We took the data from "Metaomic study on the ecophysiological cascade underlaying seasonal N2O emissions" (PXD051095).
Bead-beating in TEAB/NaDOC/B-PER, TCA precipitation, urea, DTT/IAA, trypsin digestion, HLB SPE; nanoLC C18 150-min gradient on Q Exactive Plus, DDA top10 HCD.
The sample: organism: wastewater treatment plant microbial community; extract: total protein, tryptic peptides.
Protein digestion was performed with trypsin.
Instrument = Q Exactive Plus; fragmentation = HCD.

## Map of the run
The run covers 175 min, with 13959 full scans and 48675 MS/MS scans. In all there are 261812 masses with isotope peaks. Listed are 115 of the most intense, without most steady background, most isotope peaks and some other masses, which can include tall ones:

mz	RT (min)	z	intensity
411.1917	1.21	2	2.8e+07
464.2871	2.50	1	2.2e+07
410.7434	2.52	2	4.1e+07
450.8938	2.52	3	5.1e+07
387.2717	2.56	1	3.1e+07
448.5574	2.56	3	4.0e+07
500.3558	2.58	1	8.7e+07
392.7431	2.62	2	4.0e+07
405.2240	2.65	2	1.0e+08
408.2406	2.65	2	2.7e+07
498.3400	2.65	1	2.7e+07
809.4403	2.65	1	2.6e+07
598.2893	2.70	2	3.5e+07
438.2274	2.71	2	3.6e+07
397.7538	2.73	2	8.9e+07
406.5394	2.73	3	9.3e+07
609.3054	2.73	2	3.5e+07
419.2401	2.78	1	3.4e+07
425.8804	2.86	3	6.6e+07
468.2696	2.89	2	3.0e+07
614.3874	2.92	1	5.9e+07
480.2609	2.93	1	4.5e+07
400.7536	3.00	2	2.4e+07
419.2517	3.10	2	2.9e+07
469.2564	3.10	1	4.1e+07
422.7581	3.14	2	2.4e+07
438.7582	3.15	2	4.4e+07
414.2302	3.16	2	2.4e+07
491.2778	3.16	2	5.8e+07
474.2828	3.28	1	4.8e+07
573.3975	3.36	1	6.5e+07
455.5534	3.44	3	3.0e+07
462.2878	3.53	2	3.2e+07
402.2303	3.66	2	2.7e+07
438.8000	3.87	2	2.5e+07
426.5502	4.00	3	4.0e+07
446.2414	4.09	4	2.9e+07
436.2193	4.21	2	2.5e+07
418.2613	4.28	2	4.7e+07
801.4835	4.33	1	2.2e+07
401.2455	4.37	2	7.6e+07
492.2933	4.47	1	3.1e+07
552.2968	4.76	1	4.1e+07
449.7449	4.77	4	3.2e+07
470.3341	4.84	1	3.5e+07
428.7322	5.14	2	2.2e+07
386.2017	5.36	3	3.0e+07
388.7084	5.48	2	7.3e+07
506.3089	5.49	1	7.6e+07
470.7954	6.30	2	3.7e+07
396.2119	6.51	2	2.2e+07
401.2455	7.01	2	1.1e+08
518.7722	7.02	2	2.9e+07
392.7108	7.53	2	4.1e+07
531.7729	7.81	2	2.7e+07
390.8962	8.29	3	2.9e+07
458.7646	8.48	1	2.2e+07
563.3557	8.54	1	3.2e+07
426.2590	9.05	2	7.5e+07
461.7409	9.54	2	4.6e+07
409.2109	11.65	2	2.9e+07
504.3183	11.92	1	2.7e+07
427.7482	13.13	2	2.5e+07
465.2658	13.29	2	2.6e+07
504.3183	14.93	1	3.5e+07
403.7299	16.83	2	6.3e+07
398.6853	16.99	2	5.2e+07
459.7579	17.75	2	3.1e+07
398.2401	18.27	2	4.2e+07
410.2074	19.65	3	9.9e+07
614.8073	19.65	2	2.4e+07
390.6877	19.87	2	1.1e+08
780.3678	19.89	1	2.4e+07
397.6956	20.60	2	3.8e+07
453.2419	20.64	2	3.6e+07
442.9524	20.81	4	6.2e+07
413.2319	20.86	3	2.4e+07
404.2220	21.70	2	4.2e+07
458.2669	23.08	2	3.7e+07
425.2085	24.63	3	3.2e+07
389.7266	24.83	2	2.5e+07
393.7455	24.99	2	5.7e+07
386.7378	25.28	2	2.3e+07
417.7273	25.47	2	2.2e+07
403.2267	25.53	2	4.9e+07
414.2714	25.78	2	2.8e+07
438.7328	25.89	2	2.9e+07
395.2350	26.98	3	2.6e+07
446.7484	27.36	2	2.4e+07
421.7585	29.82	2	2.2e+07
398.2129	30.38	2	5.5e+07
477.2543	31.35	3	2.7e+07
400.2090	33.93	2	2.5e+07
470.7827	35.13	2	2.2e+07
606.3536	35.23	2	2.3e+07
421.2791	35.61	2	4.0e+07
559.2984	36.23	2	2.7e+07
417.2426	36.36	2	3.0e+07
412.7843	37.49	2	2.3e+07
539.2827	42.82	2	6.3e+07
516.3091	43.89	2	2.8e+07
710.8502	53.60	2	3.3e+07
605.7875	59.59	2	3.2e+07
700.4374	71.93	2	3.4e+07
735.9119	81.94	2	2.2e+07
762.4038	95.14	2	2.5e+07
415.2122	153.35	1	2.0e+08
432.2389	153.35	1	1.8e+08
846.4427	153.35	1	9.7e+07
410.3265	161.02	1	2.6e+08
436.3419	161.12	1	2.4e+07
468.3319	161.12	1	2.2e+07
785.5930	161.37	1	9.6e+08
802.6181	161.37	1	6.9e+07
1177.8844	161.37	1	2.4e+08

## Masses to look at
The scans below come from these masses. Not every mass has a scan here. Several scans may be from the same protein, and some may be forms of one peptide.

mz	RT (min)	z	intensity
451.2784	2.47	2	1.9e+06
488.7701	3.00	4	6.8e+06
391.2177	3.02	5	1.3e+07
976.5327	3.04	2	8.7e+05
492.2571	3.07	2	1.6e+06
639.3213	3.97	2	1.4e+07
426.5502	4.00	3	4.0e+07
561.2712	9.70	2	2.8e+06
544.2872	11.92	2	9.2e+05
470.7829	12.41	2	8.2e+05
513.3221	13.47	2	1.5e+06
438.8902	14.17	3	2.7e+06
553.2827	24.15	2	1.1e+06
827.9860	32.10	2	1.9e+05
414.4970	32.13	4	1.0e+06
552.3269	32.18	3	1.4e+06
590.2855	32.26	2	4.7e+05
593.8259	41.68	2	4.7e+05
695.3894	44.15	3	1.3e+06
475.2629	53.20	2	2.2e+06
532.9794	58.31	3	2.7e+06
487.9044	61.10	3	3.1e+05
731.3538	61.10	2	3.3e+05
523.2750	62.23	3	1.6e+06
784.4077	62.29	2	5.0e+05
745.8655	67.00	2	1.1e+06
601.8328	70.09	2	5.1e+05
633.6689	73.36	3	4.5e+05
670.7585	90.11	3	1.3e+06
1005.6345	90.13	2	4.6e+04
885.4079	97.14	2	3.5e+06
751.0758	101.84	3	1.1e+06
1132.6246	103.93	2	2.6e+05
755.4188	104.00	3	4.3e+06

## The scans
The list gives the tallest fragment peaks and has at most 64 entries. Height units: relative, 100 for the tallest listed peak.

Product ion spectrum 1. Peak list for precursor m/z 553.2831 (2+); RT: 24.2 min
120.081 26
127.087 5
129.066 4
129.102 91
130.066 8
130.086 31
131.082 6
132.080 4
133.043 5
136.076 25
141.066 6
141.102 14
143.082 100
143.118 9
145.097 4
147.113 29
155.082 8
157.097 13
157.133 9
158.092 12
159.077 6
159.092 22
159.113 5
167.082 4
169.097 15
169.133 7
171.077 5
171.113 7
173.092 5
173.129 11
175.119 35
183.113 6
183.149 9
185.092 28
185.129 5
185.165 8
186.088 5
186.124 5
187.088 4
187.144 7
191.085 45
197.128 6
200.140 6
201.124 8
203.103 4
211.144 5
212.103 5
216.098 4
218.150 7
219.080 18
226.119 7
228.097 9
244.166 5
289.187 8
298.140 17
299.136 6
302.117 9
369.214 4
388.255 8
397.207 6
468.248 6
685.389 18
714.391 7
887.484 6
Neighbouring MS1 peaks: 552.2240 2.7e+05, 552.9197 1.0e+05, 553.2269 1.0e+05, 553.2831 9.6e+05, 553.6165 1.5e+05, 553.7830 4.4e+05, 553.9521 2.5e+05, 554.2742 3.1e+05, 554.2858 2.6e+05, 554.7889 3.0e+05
Assigned peaks: y1-H2O 129.10, y1-NH3 130.09, y1 147.11, b2-CH4SO 155.08, a2 191.09, y2-H2O 200.14, y2-NH3 201.12, y2 218.15, b2 219.08, y3 289.19, int. PAE 298.14, b3-H2O 302.12, y4 388.26, int. PAEV 397.21, int. PAEVA 468.25, y7 685.39, y9 887.48
Best hit: AM(ox)TTPAEVAAK [moderate] / SMTTPAEVAAK [very weak]

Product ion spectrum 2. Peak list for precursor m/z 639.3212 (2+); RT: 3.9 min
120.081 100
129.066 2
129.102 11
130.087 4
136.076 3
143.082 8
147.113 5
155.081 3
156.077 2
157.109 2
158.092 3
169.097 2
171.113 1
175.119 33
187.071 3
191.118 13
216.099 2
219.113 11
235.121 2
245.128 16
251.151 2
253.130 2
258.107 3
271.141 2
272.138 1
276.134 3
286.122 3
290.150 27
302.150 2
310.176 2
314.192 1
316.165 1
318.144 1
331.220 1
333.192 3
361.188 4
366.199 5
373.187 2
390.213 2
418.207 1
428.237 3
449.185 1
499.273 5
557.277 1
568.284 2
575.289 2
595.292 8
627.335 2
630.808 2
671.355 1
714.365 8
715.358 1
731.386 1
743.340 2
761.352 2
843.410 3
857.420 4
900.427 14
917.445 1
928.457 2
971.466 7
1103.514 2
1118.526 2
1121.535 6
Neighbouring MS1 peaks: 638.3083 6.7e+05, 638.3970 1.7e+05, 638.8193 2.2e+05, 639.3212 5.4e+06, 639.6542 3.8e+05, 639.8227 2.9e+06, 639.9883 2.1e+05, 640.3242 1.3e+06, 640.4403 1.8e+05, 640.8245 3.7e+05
Assigned peaks: imm F 120.08, int. AG 129.07, b2 143.08, y1-H2O 157.11, y1-NH3 158.09, y1 175.12, int. GE 187.07, int. AF-CO 191.12, int. SQ 216.10, int. AF 219.11, int. AGE 258.11, b3-H2O 272.14, int. FAG 276.13, b3 290.15, y2-NH3 314.19, y2 331.22, a4 333.19, b4 361.19, y6++ 366.20, a5 390.21, b5 418.21, y3-NH3 428.24, y4-NH3 499.27, y10++ 568.28, y11-NH3++ 595.29, y5-NH3 627.34, prec-NH3++ 630.81, y6-NH3 714.37, y6 731.39, y7-NH3 843.41, y8-NH3 900.43, y9-NH3 971.47, b11 1103.51, y10-NH3 1118.53
Best hit: AAFAGESQANRR [strong]
Source protein: Rubrerythrin (SAMN05216406_12316, A0A0S3AFT3, Nitrosomonas ureae)

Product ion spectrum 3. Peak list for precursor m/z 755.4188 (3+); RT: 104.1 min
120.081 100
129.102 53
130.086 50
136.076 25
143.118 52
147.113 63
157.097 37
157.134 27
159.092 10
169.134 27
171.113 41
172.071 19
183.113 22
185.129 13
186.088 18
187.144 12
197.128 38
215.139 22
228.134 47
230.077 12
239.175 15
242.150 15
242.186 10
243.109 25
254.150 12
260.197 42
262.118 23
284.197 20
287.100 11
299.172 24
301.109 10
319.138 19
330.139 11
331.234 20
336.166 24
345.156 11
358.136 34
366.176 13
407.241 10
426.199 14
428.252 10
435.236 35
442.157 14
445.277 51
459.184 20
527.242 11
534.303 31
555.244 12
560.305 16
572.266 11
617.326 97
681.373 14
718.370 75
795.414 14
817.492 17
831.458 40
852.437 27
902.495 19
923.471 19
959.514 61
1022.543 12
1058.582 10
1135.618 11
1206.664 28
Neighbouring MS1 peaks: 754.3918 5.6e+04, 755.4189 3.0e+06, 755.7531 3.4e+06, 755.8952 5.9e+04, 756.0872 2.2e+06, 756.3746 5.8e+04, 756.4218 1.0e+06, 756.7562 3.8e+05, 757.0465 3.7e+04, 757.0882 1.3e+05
Assigned peaks: imm F 120.08, y1-H2O 129.10, y1-NH3 130.09, a2 143.12, y1 147.11, int. VG 157.10, int. AI-CO 157.13, b2 171.11, int. NG 172.07, int. AI 185.13, int. NA 186.09, int. IT-CO 187.14, int. IT-H2O 197.13, int. IT 215.14, int. GAV 228.13, int. DN 230.08, int. GAI 242.15, y2-H2O 242.19, int. NGA 243.11, y2 260.20, int. FN 262.12, b3 284.20, int. GDN 287.10, int. NAL 299.17, int. FNG 319.14, y3 331.23, int. PTH 336.17, int. GDNA 358.14, y4-NH3 428.25, int. PTHV 435.24, y4 445.28, int. PTHVV 534.30, y5 560.31, y6 617.33, int. PTHVVF 681.37, y7 718.37, b8 817.49, y8 831.46, y9 902.50, y10 959.51, y11 1058.58, b11 1135.62, b12 1206.66
Best hit: GLIPTHVVFNGAVGAITGDNALK [very strong]
Source protein: Copper-containing nitrite reductase (SAMN05421510_10377, A0A1H9F0A7, Nitrosomonas ureae)

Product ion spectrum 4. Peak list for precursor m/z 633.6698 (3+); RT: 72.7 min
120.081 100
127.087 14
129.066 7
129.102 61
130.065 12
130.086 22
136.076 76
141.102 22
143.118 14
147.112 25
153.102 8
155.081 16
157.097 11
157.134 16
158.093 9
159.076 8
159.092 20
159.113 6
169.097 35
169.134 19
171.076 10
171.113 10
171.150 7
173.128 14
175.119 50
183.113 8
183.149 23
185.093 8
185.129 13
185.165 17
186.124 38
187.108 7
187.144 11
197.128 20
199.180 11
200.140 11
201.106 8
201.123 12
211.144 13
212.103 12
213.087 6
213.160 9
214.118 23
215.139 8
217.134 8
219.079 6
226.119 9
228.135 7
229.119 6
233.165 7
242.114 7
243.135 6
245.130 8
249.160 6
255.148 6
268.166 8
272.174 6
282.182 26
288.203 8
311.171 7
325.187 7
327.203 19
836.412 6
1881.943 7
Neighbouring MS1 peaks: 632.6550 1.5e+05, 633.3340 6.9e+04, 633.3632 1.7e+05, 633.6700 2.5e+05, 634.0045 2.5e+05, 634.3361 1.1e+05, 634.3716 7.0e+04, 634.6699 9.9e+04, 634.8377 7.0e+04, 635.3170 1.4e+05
Assigned peaks: imm Y 136.08, y1-NH3 158.09, y1 175.12, a2 186.12, b2 214.12, int. AGP 226.12, int. VGA 228.14, int. GPS 242.11, y2 288.20, b3 327.20
Best hit: NVLVVGAGPSGMSAAYHLR [weak]
Source protein: a variant or close relative of NADPH-dependent oxidoreductase with 4Fe-4S binding domain, in cluster with PFOR (ACCUM_3590, A0A5S4ENZ2, Candidatus Accumulibacter), if the peptide is right

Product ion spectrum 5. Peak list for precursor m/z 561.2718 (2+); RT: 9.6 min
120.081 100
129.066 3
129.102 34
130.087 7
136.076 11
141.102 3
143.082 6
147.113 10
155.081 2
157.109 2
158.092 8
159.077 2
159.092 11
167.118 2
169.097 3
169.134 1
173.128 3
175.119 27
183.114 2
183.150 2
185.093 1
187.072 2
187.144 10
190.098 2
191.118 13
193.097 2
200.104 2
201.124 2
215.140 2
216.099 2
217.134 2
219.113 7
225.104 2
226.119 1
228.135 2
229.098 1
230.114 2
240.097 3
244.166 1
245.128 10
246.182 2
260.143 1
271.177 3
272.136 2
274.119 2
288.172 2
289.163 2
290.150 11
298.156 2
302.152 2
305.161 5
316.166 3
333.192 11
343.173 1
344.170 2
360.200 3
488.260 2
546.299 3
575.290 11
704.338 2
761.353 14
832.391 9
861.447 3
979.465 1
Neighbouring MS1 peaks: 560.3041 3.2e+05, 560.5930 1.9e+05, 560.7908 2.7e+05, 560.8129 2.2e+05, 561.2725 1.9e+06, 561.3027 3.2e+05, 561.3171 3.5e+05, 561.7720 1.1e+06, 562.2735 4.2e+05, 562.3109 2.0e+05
Compared with scan 2, the neutral mass is about 156.10 Da lighter. The peaks in common include that scan's b2, b3 and y1. Moved by the same mass: that scan's y6 to 575.29 (y5 here).
Assigned peaks: imm F 120.08, int. AG 129.07, b2 143.08, y1-H2O 157.11, y1-NH3 158.09, int. GE-CO 159.08, y1 175.12, int. GE 187.07, int. AF-CO 191.12, int. QA 200.10, int. SQ 216.10, int. AF 219.11, b3-H2O 272.14, y2 289.16, b3 290.15, b4-H2O 343.17, y3 360.20, y4 488.26, y5 575.29, y6 704.34, y7 761.35, y8 832.39, y9 979.47
Best hit: AAFAGESQANR [very strong]
Source protein: Rubrerythrin (SAMN05216406_12316, A0A0S3AFT3, Nitrosomonas ureae)

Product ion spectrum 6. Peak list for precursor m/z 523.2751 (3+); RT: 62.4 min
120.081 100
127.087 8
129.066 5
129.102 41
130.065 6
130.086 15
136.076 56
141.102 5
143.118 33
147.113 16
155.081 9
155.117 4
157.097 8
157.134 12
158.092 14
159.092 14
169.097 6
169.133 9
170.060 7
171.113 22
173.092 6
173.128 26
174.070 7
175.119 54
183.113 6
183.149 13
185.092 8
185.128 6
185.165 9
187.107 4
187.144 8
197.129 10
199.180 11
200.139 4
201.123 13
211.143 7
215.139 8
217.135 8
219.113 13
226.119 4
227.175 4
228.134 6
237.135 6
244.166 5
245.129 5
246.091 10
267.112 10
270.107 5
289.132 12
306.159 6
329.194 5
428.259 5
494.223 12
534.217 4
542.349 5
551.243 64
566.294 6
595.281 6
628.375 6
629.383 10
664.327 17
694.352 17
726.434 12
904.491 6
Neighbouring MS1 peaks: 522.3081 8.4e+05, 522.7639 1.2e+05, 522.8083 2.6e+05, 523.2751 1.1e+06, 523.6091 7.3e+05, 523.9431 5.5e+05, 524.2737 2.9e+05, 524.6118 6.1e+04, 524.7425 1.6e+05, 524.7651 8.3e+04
Assigned peaks: y1-NH3 158.09, a2 173.13, y1 175.12, b2-H2O 183.11, b2 201.12, int. AGP 226.12, int. LGG 228.13, int. GGM 246.09, y2-NH3 289.13, y2 306.16, y4 494.22, y5-NH3 534.22, y5 551.24, b5 566.29, y6 664.33, b7 694.35, b9 904.49
Best hit: VTVHEAGPLLGGMMR [very strong]
Source protein: NADPH-dependent oxidoreductase with 4Fe-4S binding domain, in cluster with PFOR (ACCUM_3590, A0A5S4ENZ2, Candidatus Accumulibacter)

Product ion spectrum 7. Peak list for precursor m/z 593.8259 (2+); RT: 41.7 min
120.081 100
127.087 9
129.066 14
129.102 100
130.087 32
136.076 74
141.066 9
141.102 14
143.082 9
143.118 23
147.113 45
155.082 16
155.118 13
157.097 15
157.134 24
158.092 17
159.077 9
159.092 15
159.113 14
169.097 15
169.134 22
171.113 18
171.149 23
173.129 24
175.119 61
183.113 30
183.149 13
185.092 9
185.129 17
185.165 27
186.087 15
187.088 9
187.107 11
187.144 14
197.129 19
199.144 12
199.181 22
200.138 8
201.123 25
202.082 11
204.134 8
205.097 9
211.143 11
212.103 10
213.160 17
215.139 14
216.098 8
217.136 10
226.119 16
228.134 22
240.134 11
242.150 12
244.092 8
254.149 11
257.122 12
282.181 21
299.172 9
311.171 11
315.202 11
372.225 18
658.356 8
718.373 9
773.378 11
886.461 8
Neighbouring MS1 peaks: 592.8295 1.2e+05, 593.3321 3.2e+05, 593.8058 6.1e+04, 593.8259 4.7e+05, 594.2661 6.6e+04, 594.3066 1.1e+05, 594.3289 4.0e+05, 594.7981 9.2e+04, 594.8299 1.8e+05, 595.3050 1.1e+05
Assigned peaks: y1-H2O 129.10, y1-NH3 130.09, y1 147.11, a2 173.13, b2-H2O 183.11, y2-H2O 200.14, b2 201.12, b3-H2O 282.18, y3 315.20, y4 372.23, y7 658.36, y8 773.38, y9 886.46
Best hit: LSVLDASQGPAK as its M+1 isotope [strong]
Source protein: SLH domain-containing protein (BN381_720001, R4Z7G1, Candidatus Neomicrothrix)

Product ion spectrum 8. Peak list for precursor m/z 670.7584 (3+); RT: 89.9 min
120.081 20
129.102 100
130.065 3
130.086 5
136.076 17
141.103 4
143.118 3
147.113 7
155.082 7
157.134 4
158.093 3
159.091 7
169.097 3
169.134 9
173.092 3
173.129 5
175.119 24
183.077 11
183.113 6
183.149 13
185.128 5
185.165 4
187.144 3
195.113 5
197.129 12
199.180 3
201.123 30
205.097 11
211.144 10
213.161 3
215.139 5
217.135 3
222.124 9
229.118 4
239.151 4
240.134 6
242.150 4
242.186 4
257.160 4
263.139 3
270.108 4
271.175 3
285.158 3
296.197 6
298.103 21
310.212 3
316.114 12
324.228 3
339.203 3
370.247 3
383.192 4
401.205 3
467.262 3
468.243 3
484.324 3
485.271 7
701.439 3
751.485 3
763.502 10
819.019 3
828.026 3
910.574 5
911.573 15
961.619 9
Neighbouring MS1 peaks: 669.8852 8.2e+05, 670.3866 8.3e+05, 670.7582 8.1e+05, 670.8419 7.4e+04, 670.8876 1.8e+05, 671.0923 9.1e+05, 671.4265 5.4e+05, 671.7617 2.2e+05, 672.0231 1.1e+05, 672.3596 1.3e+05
Assigned peaks: y1-NH3 158.09, y1 175.12, a2 201.12, b2 229.12, y2-NH3 271.18, int. PVV 296.20, int. LPV 310.21, b3-H2O 339.20, y3-NH3 370.25, b4-H2O 467.26, b4-NH3 468.24, y4 484.32, b4 485.27, y7 751.49, y14++ 763.50, y15-NH3++ 819.02, y9 961.62
Best hit: DLKQPVVLRPLPGLPVIR [strong]
Source protein: Succinate dehydrogenase iron-sulfur subunit (ACCUM_3367, A0A5S4EP79, Candidatus Accumulibacter)

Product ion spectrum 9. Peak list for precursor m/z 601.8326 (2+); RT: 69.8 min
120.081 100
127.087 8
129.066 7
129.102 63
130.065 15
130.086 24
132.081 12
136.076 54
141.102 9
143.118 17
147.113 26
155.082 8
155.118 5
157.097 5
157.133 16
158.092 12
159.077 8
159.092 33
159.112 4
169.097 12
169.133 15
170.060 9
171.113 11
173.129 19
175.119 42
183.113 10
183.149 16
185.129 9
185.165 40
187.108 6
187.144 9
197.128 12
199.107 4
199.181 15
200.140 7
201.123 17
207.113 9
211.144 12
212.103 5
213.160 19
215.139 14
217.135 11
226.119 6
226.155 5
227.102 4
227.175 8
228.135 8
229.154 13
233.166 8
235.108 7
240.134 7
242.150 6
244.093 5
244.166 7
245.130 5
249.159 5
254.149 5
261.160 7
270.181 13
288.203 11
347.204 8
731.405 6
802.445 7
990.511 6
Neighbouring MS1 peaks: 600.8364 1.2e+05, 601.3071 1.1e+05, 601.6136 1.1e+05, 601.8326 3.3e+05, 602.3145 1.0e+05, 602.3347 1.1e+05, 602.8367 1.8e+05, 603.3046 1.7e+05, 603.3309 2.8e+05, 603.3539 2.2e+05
Assigned peaks: y1-NH3 158.09, y1 175.12, a2 185.17, b2 213.16, b3 270.18, y3 347.20, y7 731.41, y8 802.45, y10 990.51
Best hit: VLGMAGVLDTAR [very strong]
Source protein: Malate dehydrogenase (mdh, A0ABM8RHY1, Nitrospira defluvii)

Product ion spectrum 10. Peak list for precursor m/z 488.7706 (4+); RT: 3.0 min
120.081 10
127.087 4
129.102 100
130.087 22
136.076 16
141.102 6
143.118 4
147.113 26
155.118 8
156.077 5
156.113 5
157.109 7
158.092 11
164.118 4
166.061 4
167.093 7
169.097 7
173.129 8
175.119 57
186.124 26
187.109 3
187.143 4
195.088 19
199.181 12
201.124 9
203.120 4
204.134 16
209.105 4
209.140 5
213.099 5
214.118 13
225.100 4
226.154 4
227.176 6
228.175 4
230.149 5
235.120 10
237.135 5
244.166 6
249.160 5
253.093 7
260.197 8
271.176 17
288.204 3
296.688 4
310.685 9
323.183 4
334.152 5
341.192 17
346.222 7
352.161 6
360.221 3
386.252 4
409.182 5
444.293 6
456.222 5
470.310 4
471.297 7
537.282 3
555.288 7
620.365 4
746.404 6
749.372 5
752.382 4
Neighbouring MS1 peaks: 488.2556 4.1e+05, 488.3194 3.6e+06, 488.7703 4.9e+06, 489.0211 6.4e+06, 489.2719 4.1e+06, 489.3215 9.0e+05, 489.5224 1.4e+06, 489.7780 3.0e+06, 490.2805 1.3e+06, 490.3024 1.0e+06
Assigned peaks: y1-H2O 129.10, y1-NH3 130.09, y1 147.11, y2-H2O 186.12, y2-NH3 187.11, y2 204.13, b5++ 310.69, y3-H2O 323.18, y3 341.19, b6++ 360.22, b3 386.25, y4 456.22, y5-H2O 537.28, y5 555.29, b5 620.37, y7 749.37
Best hit: RTKPHVNVGTIGHVDHGK [very strong]
Source protein: Elongation factor Tu (tuf, A0ABX1TV32, Candidatus Accumulibacter)

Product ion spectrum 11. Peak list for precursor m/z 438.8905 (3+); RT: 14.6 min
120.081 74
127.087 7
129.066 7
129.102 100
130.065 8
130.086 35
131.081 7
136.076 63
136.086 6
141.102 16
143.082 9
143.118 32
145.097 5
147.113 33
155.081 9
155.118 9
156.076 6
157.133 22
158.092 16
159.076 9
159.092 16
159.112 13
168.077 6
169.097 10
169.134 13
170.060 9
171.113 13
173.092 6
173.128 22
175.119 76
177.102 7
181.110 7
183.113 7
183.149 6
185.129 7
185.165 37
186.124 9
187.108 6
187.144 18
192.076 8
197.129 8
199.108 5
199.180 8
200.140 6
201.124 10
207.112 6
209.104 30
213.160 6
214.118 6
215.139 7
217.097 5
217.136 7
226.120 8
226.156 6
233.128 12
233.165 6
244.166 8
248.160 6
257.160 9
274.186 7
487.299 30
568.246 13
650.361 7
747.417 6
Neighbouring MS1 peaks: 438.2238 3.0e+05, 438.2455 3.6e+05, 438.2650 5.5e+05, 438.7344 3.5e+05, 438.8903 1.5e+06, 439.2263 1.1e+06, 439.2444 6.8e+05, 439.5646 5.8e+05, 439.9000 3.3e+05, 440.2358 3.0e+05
Assigned peaks: imm Y 136.08, y1-NH3 158.09, b4-H2O++ 168.08, y1 175.12, a2 181.11, b2 209.10, y2-NH3 257.16, y2 274.19, y4 487.30, b6 568.25, y5 650.36, y6 747.42
Best hit: AHGSTNPYNVVR [very strong]
Source protein: Small ribosomal subunit protein uS5 (rpsE, A0A6A7RX52, Candidatus Accumulibacter)

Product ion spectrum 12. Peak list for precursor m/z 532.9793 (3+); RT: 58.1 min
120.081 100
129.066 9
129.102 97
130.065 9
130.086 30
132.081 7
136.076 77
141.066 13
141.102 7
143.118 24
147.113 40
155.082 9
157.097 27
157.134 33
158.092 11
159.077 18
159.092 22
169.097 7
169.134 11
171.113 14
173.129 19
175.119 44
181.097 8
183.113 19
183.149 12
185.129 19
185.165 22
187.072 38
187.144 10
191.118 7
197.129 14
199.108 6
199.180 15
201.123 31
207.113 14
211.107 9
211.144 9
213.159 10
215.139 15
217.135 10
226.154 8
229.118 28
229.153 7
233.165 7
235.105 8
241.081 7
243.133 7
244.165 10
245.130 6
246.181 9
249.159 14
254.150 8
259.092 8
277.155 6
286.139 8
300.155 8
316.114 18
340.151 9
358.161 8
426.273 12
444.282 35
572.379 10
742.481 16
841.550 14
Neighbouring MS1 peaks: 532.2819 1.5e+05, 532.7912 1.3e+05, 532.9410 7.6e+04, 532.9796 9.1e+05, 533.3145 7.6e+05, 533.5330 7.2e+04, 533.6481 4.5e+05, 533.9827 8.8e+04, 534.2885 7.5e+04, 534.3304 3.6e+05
Assigned peaks: a2 129.10, y1-NH3 130.09, y1 147.11, b2 157.10, y2-NH3 229.15, y2 246.18, b3 286.14, int. GEE 316.11, int. EEV-H2O 340.15, int. EEV 358.16, y4-H2O 426.27, y4 444.28, y5 572.38, y7 742.48, y8 841.55
Best hit: VGEEVEIVGIKPTVK [very strong]
Source protein: a variant or close relative of Elongation factor Tu (tuf, A0ABX1TV32, Candidatus Accumulibacter)

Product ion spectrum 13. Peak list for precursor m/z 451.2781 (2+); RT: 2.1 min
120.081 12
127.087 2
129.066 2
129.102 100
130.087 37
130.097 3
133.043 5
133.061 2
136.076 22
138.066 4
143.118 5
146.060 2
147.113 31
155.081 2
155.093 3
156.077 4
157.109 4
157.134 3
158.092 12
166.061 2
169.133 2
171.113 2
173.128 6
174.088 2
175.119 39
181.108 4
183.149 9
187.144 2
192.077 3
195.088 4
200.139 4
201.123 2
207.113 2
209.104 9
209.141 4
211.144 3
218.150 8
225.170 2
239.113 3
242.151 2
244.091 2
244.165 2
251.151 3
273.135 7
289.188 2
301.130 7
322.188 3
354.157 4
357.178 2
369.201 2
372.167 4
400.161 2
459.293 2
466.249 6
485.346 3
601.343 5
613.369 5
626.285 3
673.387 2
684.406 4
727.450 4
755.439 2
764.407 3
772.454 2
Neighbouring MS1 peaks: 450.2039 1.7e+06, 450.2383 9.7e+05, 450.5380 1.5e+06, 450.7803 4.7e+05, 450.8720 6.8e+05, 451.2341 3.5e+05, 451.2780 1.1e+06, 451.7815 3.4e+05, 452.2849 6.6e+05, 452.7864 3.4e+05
Assigned peaks: y1-H2O 129.10, y1-NH3 130.09, y1 147.11, y2-H2O 200.14, y2-NH3 201.12, b2-NH3 211.14, y2 218.15, y5 459.29, y7 673.39, y8 772.45
Best hit: KVVDGALAK as its M+1 isotope [strong]
Source protein: Glutamate/aspartate periplasmic-binding protein (gltI_2, A0A080LTJ0, Candidatus Accumulibacter)

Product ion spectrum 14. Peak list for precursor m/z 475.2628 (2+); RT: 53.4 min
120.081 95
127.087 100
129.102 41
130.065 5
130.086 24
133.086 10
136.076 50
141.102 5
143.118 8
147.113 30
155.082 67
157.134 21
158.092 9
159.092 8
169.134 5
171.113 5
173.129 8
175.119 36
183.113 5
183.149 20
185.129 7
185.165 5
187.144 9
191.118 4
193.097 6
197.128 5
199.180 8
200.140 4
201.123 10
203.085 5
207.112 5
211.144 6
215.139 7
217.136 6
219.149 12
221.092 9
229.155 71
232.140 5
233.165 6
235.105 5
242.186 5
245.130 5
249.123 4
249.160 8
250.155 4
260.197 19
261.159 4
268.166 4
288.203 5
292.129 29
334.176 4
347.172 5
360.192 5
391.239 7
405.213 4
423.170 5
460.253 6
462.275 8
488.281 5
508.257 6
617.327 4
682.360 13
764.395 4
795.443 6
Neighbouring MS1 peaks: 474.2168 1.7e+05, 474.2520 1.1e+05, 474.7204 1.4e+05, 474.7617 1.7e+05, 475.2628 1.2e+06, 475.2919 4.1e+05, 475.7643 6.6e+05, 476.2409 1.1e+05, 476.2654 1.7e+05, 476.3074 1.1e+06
Assigned peaks: a2 127.09, y1-H2O 129.10, y1-NH3 130.09, imm Y 136.08, y1 147.11, b2 155.08, y2-H2O 242.19, b3-H2O 250.16, y2 260.20, b3 268.17, int. GYA 292.13, int. LGY 334.18, y3 391.24, int. LGYA 405.21, int. GYAM 423.17, y4 462.28, y6 682.36, y7 795.44
Best hit: GPLGYAMLK [very strong]
Source protein: Large ribosomal subunit protein uL13 (rplM, A0A285C1L0, Nitrosomonas ureae)

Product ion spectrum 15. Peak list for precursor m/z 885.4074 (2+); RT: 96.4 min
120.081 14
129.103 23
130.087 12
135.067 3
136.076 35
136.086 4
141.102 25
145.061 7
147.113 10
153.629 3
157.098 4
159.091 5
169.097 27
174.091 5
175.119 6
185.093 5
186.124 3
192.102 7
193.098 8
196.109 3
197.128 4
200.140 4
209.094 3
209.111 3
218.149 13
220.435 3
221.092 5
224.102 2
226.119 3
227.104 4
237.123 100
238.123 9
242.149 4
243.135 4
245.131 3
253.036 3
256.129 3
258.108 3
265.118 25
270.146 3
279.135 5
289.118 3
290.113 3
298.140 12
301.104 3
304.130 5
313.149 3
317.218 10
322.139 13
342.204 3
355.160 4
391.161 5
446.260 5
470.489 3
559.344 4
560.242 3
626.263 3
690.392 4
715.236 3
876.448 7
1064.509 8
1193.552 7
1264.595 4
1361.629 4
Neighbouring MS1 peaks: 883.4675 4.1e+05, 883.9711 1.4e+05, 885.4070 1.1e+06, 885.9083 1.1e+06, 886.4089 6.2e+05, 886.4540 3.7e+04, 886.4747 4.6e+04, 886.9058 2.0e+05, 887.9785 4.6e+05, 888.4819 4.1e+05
Assigned peaks: y1-H2O 129.10, y1-NH3 130.09, imm Y 136.08, int. PA-CO 141.10, int. GS 145.06, y1 147.11, int. SP-CO 157.10, int. PA 169.10, int. SP 185.09, int. YG-CO 193.10, y2-H2O 200.14, y2 218.15, int. YG 221.09, a2 237.12, int. LE 243.14, int. ML 245.13, int. SPA 256.13, int. AEG 258.11, b2 265.12, int. PAE 298.14, b3-H2O 304.13, int. GSPA 313.15, y3 317.22, b3 322.14, int. LEV 342.20, int. PAEG 355.16, b4-H2O 391.16, y4 446.26, y5 559.34, y8 876.45, y10 1064.51, y11 1193.55, y12 1264.60, y13 1361.63
Best hit: TYGSPAEGMADMLEVAK [very strong]
Source protein: a variant or close relative of Copper-containing nitrite reductase (SAMN05421510_10377, A0A1H9F0A7, Nitrosomonas ureae)

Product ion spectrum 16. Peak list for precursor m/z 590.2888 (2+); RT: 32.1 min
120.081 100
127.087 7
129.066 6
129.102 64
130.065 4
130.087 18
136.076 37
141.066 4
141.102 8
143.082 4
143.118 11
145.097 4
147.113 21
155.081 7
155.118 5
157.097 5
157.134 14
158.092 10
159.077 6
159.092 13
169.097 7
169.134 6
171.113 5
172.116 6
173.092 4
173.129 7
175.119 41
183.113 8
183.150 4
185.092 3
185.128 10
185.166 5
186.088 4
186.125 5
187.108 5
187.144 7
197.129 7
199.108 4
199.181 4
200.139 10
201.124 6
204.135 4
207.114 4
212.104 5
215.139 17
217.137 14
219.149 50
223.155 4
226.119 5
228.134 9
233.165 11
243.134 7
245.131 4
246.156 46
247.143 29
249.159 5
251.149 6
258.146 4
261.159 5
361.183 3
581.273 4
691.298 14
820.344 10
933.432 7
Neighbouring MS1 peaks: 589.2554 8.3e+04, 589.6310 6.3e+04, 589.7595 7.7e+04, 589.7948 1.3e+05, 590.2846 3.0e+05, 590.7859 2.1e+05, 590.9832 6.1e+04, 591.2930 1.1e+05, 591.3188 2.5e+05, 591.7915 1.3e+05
Assigned peaks: imm F 120.08, y1-NH3 158.09, y1 175.12, int. IE-CO 215.14, a2 219.15, int. FI-CO 233.17, int. IE 243.13, y2 246.16, b2 247.14, int. FI 261.16, y3 361.18, y7 691.30, y8 820.34, y9 933.43
Best hit: VFIEGSGEDAR [weak]
Source protein: Glycine zipper 2TM domain-containing protein (CRU78_19145, A0A6A7RZR2, Candidatus Accumulibacter), if the peptide is right

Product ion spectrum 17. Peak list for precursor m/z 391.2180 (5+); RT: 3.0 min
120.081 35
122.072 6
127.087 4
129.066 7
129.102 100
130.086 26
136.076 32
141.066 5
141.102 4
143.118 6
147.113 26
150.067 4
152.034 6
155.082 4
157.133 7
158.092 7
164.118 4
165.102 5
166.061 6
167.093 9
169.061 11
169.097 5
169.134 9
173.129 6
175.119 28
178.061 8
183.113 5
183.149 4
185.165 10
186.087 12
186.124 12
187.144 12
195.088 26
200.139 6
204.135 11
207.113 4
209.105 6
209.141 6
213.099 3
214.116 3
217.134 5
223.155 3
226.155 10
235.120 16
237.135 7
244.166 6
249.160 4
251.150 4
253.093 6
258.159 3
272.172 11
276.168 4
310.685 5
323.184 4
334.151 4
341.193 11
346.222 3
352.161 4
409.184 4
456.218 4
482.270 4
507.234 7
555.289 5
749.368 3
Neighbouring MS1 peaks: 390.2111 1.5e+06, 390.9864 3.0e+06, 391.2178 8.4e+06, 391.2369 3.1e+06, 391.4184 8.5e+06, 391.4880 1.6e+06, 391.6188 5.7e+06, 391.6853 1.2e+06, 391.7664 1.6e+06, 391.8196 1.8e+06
Same neutral mass as scan 10, at another charge and at about the same time. Recurring here: that scan's b5++, y1, y2, y3, y4, y5 and y7.
Assigned peaks: y1-H2O 129.10, y1-NH3 130.09, y1 147.11, y2-H2O 186.12, y2 204.14, b2 258.16, b5++ 310.69, y3-H2O 323.18, y3 341.19, y4 456.22, y5 555.29, y7 749.37
Best hit: RTKPHVNVGTIGHVDHGK [strong]
Source protein: Elongation factor Tu (tuf, A0ABX1TV32, Candidatus Accumulibacter)

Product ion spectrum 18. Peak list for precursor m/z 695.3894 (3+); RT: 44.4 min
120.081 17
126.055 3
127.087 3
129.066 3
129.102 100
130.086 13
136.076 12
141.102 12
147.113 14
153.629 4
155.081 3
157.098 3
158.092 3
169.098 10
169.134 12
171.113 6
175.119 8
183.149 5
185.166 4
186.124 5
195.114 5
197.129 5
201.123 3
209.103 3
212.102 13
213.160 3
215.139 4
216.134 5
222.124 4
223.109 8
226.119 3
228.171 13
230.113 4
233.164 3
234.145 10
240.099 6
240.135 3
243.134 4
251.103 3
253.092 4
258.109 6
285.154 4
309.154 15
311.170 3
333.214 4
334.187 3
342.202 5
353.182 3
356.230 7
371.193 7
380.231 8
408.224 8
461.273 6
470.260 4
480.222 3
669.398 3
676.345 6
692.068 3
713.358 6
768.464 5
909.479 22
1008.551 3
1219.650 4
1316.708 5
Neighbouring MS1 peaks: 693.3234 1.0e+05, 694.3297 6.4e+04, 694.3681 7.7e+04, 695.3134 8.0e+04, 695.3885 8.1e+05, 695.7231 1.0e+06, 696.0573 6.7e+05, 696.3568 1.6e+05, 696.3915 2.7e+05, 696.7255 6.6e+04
Assigned peaks: y1-H2O 129.10, y1-NH3 130.09, y1 147.11, y2-H2O 216.13, b2 228.17, y2 234.15, int. PPN 309.15, int. PNV 311.17, y3 333.21, int. PVH 334.19, int. ELV 342.20, int. QEL-H2O 353.18, b3 356.23, int. QEL 371.19, int. PPNV 408.22, y4 461.27, int. QELV 470.26, int. VHDQ 480.22, int. PVHDQV 676.35, y6 713.36, b7 768.46, y8 909.48, y9 1008.55, y11 1219.65, y12 1316.71
Best hit: VKQELVAPPNVPVHDQVSK [very strong]
Source protein: a variant or close relative of Copper-containing nitrite reductase (SAMN05421510_10377, A0A1H9F0A7, Nitrosomonas ureae)

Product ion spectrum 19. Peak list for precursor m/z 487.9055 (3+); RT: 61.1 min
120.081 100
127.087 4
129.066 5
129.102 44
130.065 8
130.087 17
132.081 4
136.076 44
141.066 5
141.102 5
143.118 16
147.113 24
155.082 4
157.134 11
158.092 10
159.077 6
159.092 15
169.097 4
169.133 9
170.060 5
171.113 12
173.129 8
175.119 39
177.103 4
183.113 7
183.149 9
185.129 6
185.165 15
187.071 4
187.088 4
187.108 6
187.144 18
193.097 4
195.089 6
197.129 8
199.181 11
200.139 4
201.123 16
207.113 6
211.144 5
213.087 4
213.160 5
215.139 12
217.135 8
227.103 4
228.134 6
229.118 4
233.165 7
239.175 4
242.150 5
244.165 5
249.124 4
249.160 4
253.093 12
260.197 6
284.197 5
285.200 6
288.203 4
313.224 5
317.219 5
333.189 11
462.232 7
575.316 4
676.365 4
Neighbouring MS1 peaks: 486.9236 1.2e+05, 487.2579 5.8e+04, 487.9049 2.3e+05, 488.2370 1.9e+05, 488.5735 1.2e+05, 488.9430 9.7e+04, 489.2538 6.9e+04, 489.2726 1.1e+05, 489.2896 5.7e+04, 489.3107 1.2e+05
Assigned peaks: imm F 120.08, y1-NH3 158.09, y1 175.12, b2 253.09, y3 333.19, y4 462.23, y5 575.32, y6 676.37
Best hit: DHGESFLTLETGR [strong]
Source protein: Glutamate/aspartate periplasmic-binding protein (gltI_2, A0A080LTJ0, Candidatus Accumulibacter)

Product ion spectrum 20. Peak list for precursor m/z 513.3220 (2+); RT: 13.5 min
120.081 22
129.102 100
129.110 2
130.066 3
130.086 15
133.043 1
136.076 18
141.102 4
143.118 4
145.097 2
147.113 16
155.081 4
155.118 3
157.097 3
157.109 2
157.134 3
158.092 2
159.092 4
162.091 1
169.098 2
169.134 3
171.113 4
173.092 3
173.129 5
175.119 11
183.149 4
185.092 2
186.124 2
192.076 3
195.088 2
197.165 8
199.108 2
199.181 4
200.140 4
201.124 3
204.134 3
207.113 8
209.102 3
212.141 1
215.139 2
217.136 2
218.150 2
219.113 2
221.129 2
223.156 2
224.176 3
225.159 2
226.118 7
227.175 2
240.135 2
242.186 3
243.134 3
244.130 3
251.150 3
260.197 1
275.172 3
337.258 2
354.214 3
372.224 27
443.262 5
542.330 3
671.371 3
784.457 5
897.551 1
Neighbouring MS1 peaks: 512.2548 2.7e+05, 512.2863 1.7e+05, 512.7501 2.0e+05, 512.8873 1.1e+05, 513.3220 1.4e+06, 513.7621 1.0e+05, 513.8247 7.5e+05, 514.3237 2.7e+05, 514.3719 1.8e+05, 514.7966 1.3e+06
Assigned peaks: y1-H2O 129.10, y1-NH3 130.09, y1 147.11, y2-H2O 200.14, y2-NH3 201.12, y2 218.15, b2-H2O 224.18, b2-NH3 225.16, int. APG 226.12, b2 242.19, y3 275.17, b3-H2O 337.26, y4-H2O 354.21, y4 372.22, y5 443.26, y6 542.33, y7 671.37, y8 784.46
Best hit: KLIEVAPGAK [very strong]
Source protein: Copper-containing nitrite reductase (SAMN05421510_10377, A0A1H9F0A7, Nitrosomonas ureae)

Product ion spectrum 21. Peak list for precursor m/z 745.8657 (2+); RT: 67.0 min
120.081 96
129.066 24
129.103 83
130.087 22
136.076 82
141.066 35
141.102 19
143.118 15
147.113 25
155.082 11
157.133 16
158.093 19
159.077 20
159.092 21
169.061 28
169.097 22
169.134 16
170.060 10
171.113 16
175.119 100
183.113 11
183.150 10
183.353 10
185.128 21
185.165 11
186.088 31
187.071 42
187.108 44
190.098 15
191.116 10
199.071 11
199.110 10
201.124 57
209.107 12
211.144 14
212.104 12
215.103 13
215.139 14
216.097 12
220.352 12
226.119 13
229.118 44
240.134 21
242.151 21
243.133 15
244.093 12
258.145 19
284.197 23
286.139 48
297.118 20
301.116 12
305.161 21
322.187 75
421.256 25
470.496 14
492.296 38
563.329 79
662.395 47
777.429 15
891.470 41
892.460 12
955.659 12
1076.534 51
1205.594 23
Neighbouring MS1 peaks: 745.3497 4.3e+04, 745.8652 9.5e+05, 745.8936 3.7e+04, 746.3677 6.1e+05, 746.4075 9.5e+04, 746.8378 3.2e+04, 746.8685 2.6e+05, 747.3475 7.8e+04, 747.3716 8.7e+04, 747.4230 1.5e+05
Assigned peaks: imm F 120.08, int. VA-CO 143.12, y1-NH3 158.09, a2 159.08, b2-H2O 169.06, int. VA 171.11, y1 175.12, int. GQ 186.09, b2 187.07, int. DV-CO 187.11, int. VE-CO 201.12, int. DV 215.10, int. VE 229.12, int. VAA 242.15, a3 258.15, b3 286.14, y2-NH3 305.16, y2 322.19, y3 421.26, y4 492.30, y5 563.33, y6 662.40, y7 777.43, y8 891.47, y11 1205.59
Best hit: ADVEGQNDVAAVFR [very strong]
Source protein: Rubrerythrin (SAMN05216406_12316, A0A0S3AFT3, Nitrosomonas ureae)

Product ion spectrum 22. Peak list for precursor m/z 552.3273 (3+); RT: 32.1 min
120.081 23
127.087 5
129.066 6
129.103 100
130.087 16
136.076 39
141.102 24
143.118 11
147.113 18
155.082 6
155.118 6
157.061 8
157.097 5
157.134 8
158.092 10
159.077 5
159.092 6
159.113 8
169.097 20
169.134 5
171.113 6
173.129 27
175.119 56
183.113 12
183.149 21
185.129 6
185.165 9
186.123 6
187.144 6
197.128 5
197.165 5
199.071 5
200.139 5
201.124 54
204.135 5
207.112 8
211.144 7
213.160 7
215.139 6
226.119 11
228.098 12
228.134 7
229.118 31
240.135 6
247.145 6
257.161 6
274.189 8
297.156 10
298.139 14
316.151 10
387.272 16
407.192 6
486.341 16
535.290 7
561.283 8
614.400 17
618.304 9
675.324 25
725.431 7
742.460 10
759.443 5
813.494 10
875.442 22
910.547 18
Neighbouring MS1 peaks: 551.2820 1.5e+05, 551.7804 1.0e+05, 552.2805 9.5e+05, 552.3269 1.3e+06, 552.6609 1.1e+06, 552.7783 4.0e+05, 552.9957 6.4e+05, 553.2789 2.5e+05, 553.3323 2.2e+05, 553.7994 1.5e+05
Assigned peaks: imm Y 136.08, y1-NH3 158.09, y1 175.12, y2-NH3 257.16, y2 274.19, int. PAQ 297.16, y3 387.27, b3 407.19, y4 486.34, b4 535.29, y5 614.40, y6-NH3 725.43, y6 742.46, y7 813.49, y8 910.55
Best hit: KYDKPIPAQQVIVR [very strong]
Source protein: Glycine zipper 2TM domain-containing protein (CRU78_19145, A0A6A7RZR2, Candidatus Accumulibacter)

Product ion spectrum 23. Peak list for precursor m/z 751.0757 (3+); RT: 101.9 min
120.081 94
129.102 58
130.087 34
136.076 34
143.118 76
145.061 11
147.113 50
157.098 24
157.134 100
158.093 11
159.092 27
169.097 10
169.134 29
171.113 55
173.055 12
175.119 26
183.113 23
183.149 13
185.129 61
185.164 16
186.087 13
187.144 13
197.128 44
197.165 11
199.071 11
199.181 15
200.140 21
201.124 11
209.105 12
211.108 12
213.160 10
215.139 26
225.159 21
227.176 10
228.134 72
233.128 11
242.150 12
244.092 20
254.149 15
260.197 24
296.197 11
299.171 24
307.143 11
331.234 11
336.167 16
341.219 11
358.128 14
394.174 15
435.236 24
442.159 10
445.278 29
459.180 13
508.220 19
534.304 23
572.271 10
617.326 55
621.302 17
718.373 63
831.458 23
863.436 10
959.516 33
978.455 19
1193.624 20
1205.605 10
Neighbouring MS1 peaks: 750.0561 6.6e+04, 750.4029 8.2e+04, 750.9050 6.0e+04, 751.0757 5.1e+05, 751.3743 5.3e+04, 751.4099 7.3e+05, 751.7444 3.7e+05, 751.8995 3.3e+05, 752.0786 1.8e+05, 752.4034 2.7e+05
Assigned peaks: imm F 120.08, y1-H2O 129.10, y1-NH3 130.09, a2 143.12, y1 147.11, b2 171.11, int. GAV 228.13, int. GAI 242.15, int. N(deam)GA 244.09, y2 260.20, int. NAL 299.17, y3 331.23, int. VGAI 341.22, int. IPSH 435.24, y4 445.28, y6 617.33, y7 718.37, y8 831.46, y10 959.52, b12 1193.62
Best hit: GLIPSHVVFN(deam)GAVGAITGDNALK [strong]
Source protein: a variant or close relative of Copper-containing nitrite reductase (SAMN05421510_10377, A0A1H9F0A7, Nitrosomonas ureae)

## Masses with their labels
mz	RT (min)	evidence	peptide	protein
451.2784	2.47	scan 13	KVVDGALAK as its M+1 isotope	Glutamate/aspartate periplasmic-binding protein (A0A080LTJ0)
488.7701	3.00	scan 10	RTKPHVNVGTIGHVDHGK	tuf
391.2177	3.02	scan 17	RTKPHVNVGTIGHVDHGK	tuf
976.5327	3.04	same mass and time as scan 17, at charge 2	RTKPHVNVGTIGHVDHGK	tuf
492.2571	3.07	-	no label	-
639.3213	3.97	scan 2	AAFAGESQANRR	Rubrerythrin (A0A0S3AFT3)
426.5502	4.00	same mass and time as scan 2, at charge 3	AAFAGESQANRR	Rubrerythrin (A0A0S3AFT3)
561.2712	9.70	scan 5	AAFAGESQANR	Rubrerythrin (A0A0S3AFT3)
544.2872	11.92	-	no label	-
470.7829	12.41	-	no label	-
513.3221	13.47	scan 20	KLIEVAPGAK	Copper-containing nitrite reductase (A0A1H9F0A7)
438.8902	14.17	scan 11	AHGSTNPYNVVR	rpsE
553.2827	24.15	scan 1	AM(ox)TTPAEVAAK (uncertain)	-
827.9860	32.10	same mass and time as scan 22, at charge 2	KYDKPIPAQQVIVR	Glycine zipper 2TM domain-containing protein (A0A6A7RZR2)
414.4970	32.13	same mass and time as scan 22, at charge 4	KYDKPIPAQQVIVR	Glycine zipper 2TM domain-containing protein (A0A6A7RZR2)
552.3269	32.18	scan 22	KYDKPIPAQQVIVR	Glycine zipper 2TM domain-containing protein (A0A6A7RZR2)
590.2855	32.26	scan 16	VFIEGSGEDAR (uncertain)	Glycine zipper 2TM domain-containing protein (A0A6A7RZR2), if the peptide is right
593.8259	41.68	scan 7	LSVLDASQGPAK as its M+1 isotope	SLH domain-containing protein (R4Z7G1)
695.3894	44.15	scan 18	VKQELVAPPNVPVHDQVSK	a variant or close relative of Copper-containing nitrite reductase (A0A1H9F0A7)
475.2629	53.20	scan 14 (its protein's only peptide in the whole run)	GPLGYAMLK	rplM (rests on one peptide)
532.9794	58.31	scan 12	VGEEVEIVGIKPTVK	a variant or close relative of tuf
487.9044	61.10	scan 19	DHGESFLTLETGR	Glutamate/aspartate periplasmic-binding protein (A0A080LTJ0)
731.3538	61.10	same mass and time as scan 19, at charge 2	DHGESFLTLETGR	Glutamate/aspartate periplasmic-binding protein (A0A080LTJ0)
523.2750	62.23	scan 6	VTVHEAGPLLGGMMR	NADPH-dependent oxidoreductase with 4Fe-4S binding domain, in cluster with PFOR (A0A5S4ENZ2)
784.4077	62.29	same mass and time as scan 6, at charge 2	VTVHEAGPLLGGMMR	NADPH-dependent oxidoreductase with 4Fe-4S binding domain, in cluster with PFOR (A0A5S4ENZ2)
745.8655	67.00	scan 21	ADVEGQNDVAAVFR	Rubrerythrin (A0A0S3AFT3)
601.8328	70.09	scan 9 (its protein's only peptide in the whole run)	VLGMAGVLDTAR	mdh (rests on one peptide)
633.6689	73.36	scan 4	NVLVVGAGPSGMSAAYHLR (uncertain)	a variant or close relative of NADPH-dependent oxidoreductase with 4Fe-4S binding domain, in cluster with PFOR (A0A5S4ENZ2), if the peptide is right
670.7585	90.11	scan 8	DLKQPVVLRPLPGLPVIR	Succinate dehydrogenase iron-sulfur subunit (A0A5S4EP79)
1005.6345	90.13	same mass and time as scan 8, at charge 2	DLKQPVVLRPLPGLPVIR	Succinate dehydrogenase iron-sulfur subunit (A0A5S4EP79)
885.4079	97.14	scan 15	TYGSPAEGMADMLEVAK	a variant or close relative of Copper-containing nitrite reductase (A0A1H9F0A7)
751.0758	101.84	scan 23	GLIPSHVVFN(deam)GAVGAITGDNALK	a variant or close relative of Copper-containing nitrite reductase (A0A1H9F0A7)
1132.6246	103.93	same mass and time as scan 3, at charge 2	GLIPTHVVFNGAVGAITGDNALK	Copper-containing nitrite reductase (A0A1H9F0A7)
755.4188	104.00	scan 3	GLIPTHVVFNGAVGAITGDNALK	Copper-containing nitrite reductase (A0A1H9F0A7)

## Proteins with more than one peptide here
- Scans 2, 5 and 21: 3 peptides of Rubrerythrin (SAMN05216406_12316, A0A0S3AFT3, Nitrosomonas ureae). These scans cover residues 14-25 and 33-46 of its 139 residues.
- Scans 3, 15, 18, 20 and 23: 5 peptides of Copper-containing nitrite reductase (SAMN05421510_10377, A0A1H9F0A7, Nitrosomonas ureae) or of its close relatives.
- Scans 10, 12 and 17: 2 peptides of Elongation factor Tu (tuf, A0ABX1TV32, Candidatus Accumulibacter) or of its close relatives.
- Scans 13 and 19: 2 peptides of Glutamate/aspartate periplasmic-binding protein (gltI_2, A0A080LTJ0, Candidatus Accumulibacter). These scans cover residues 185-197 and 246-254 of its 301 residues.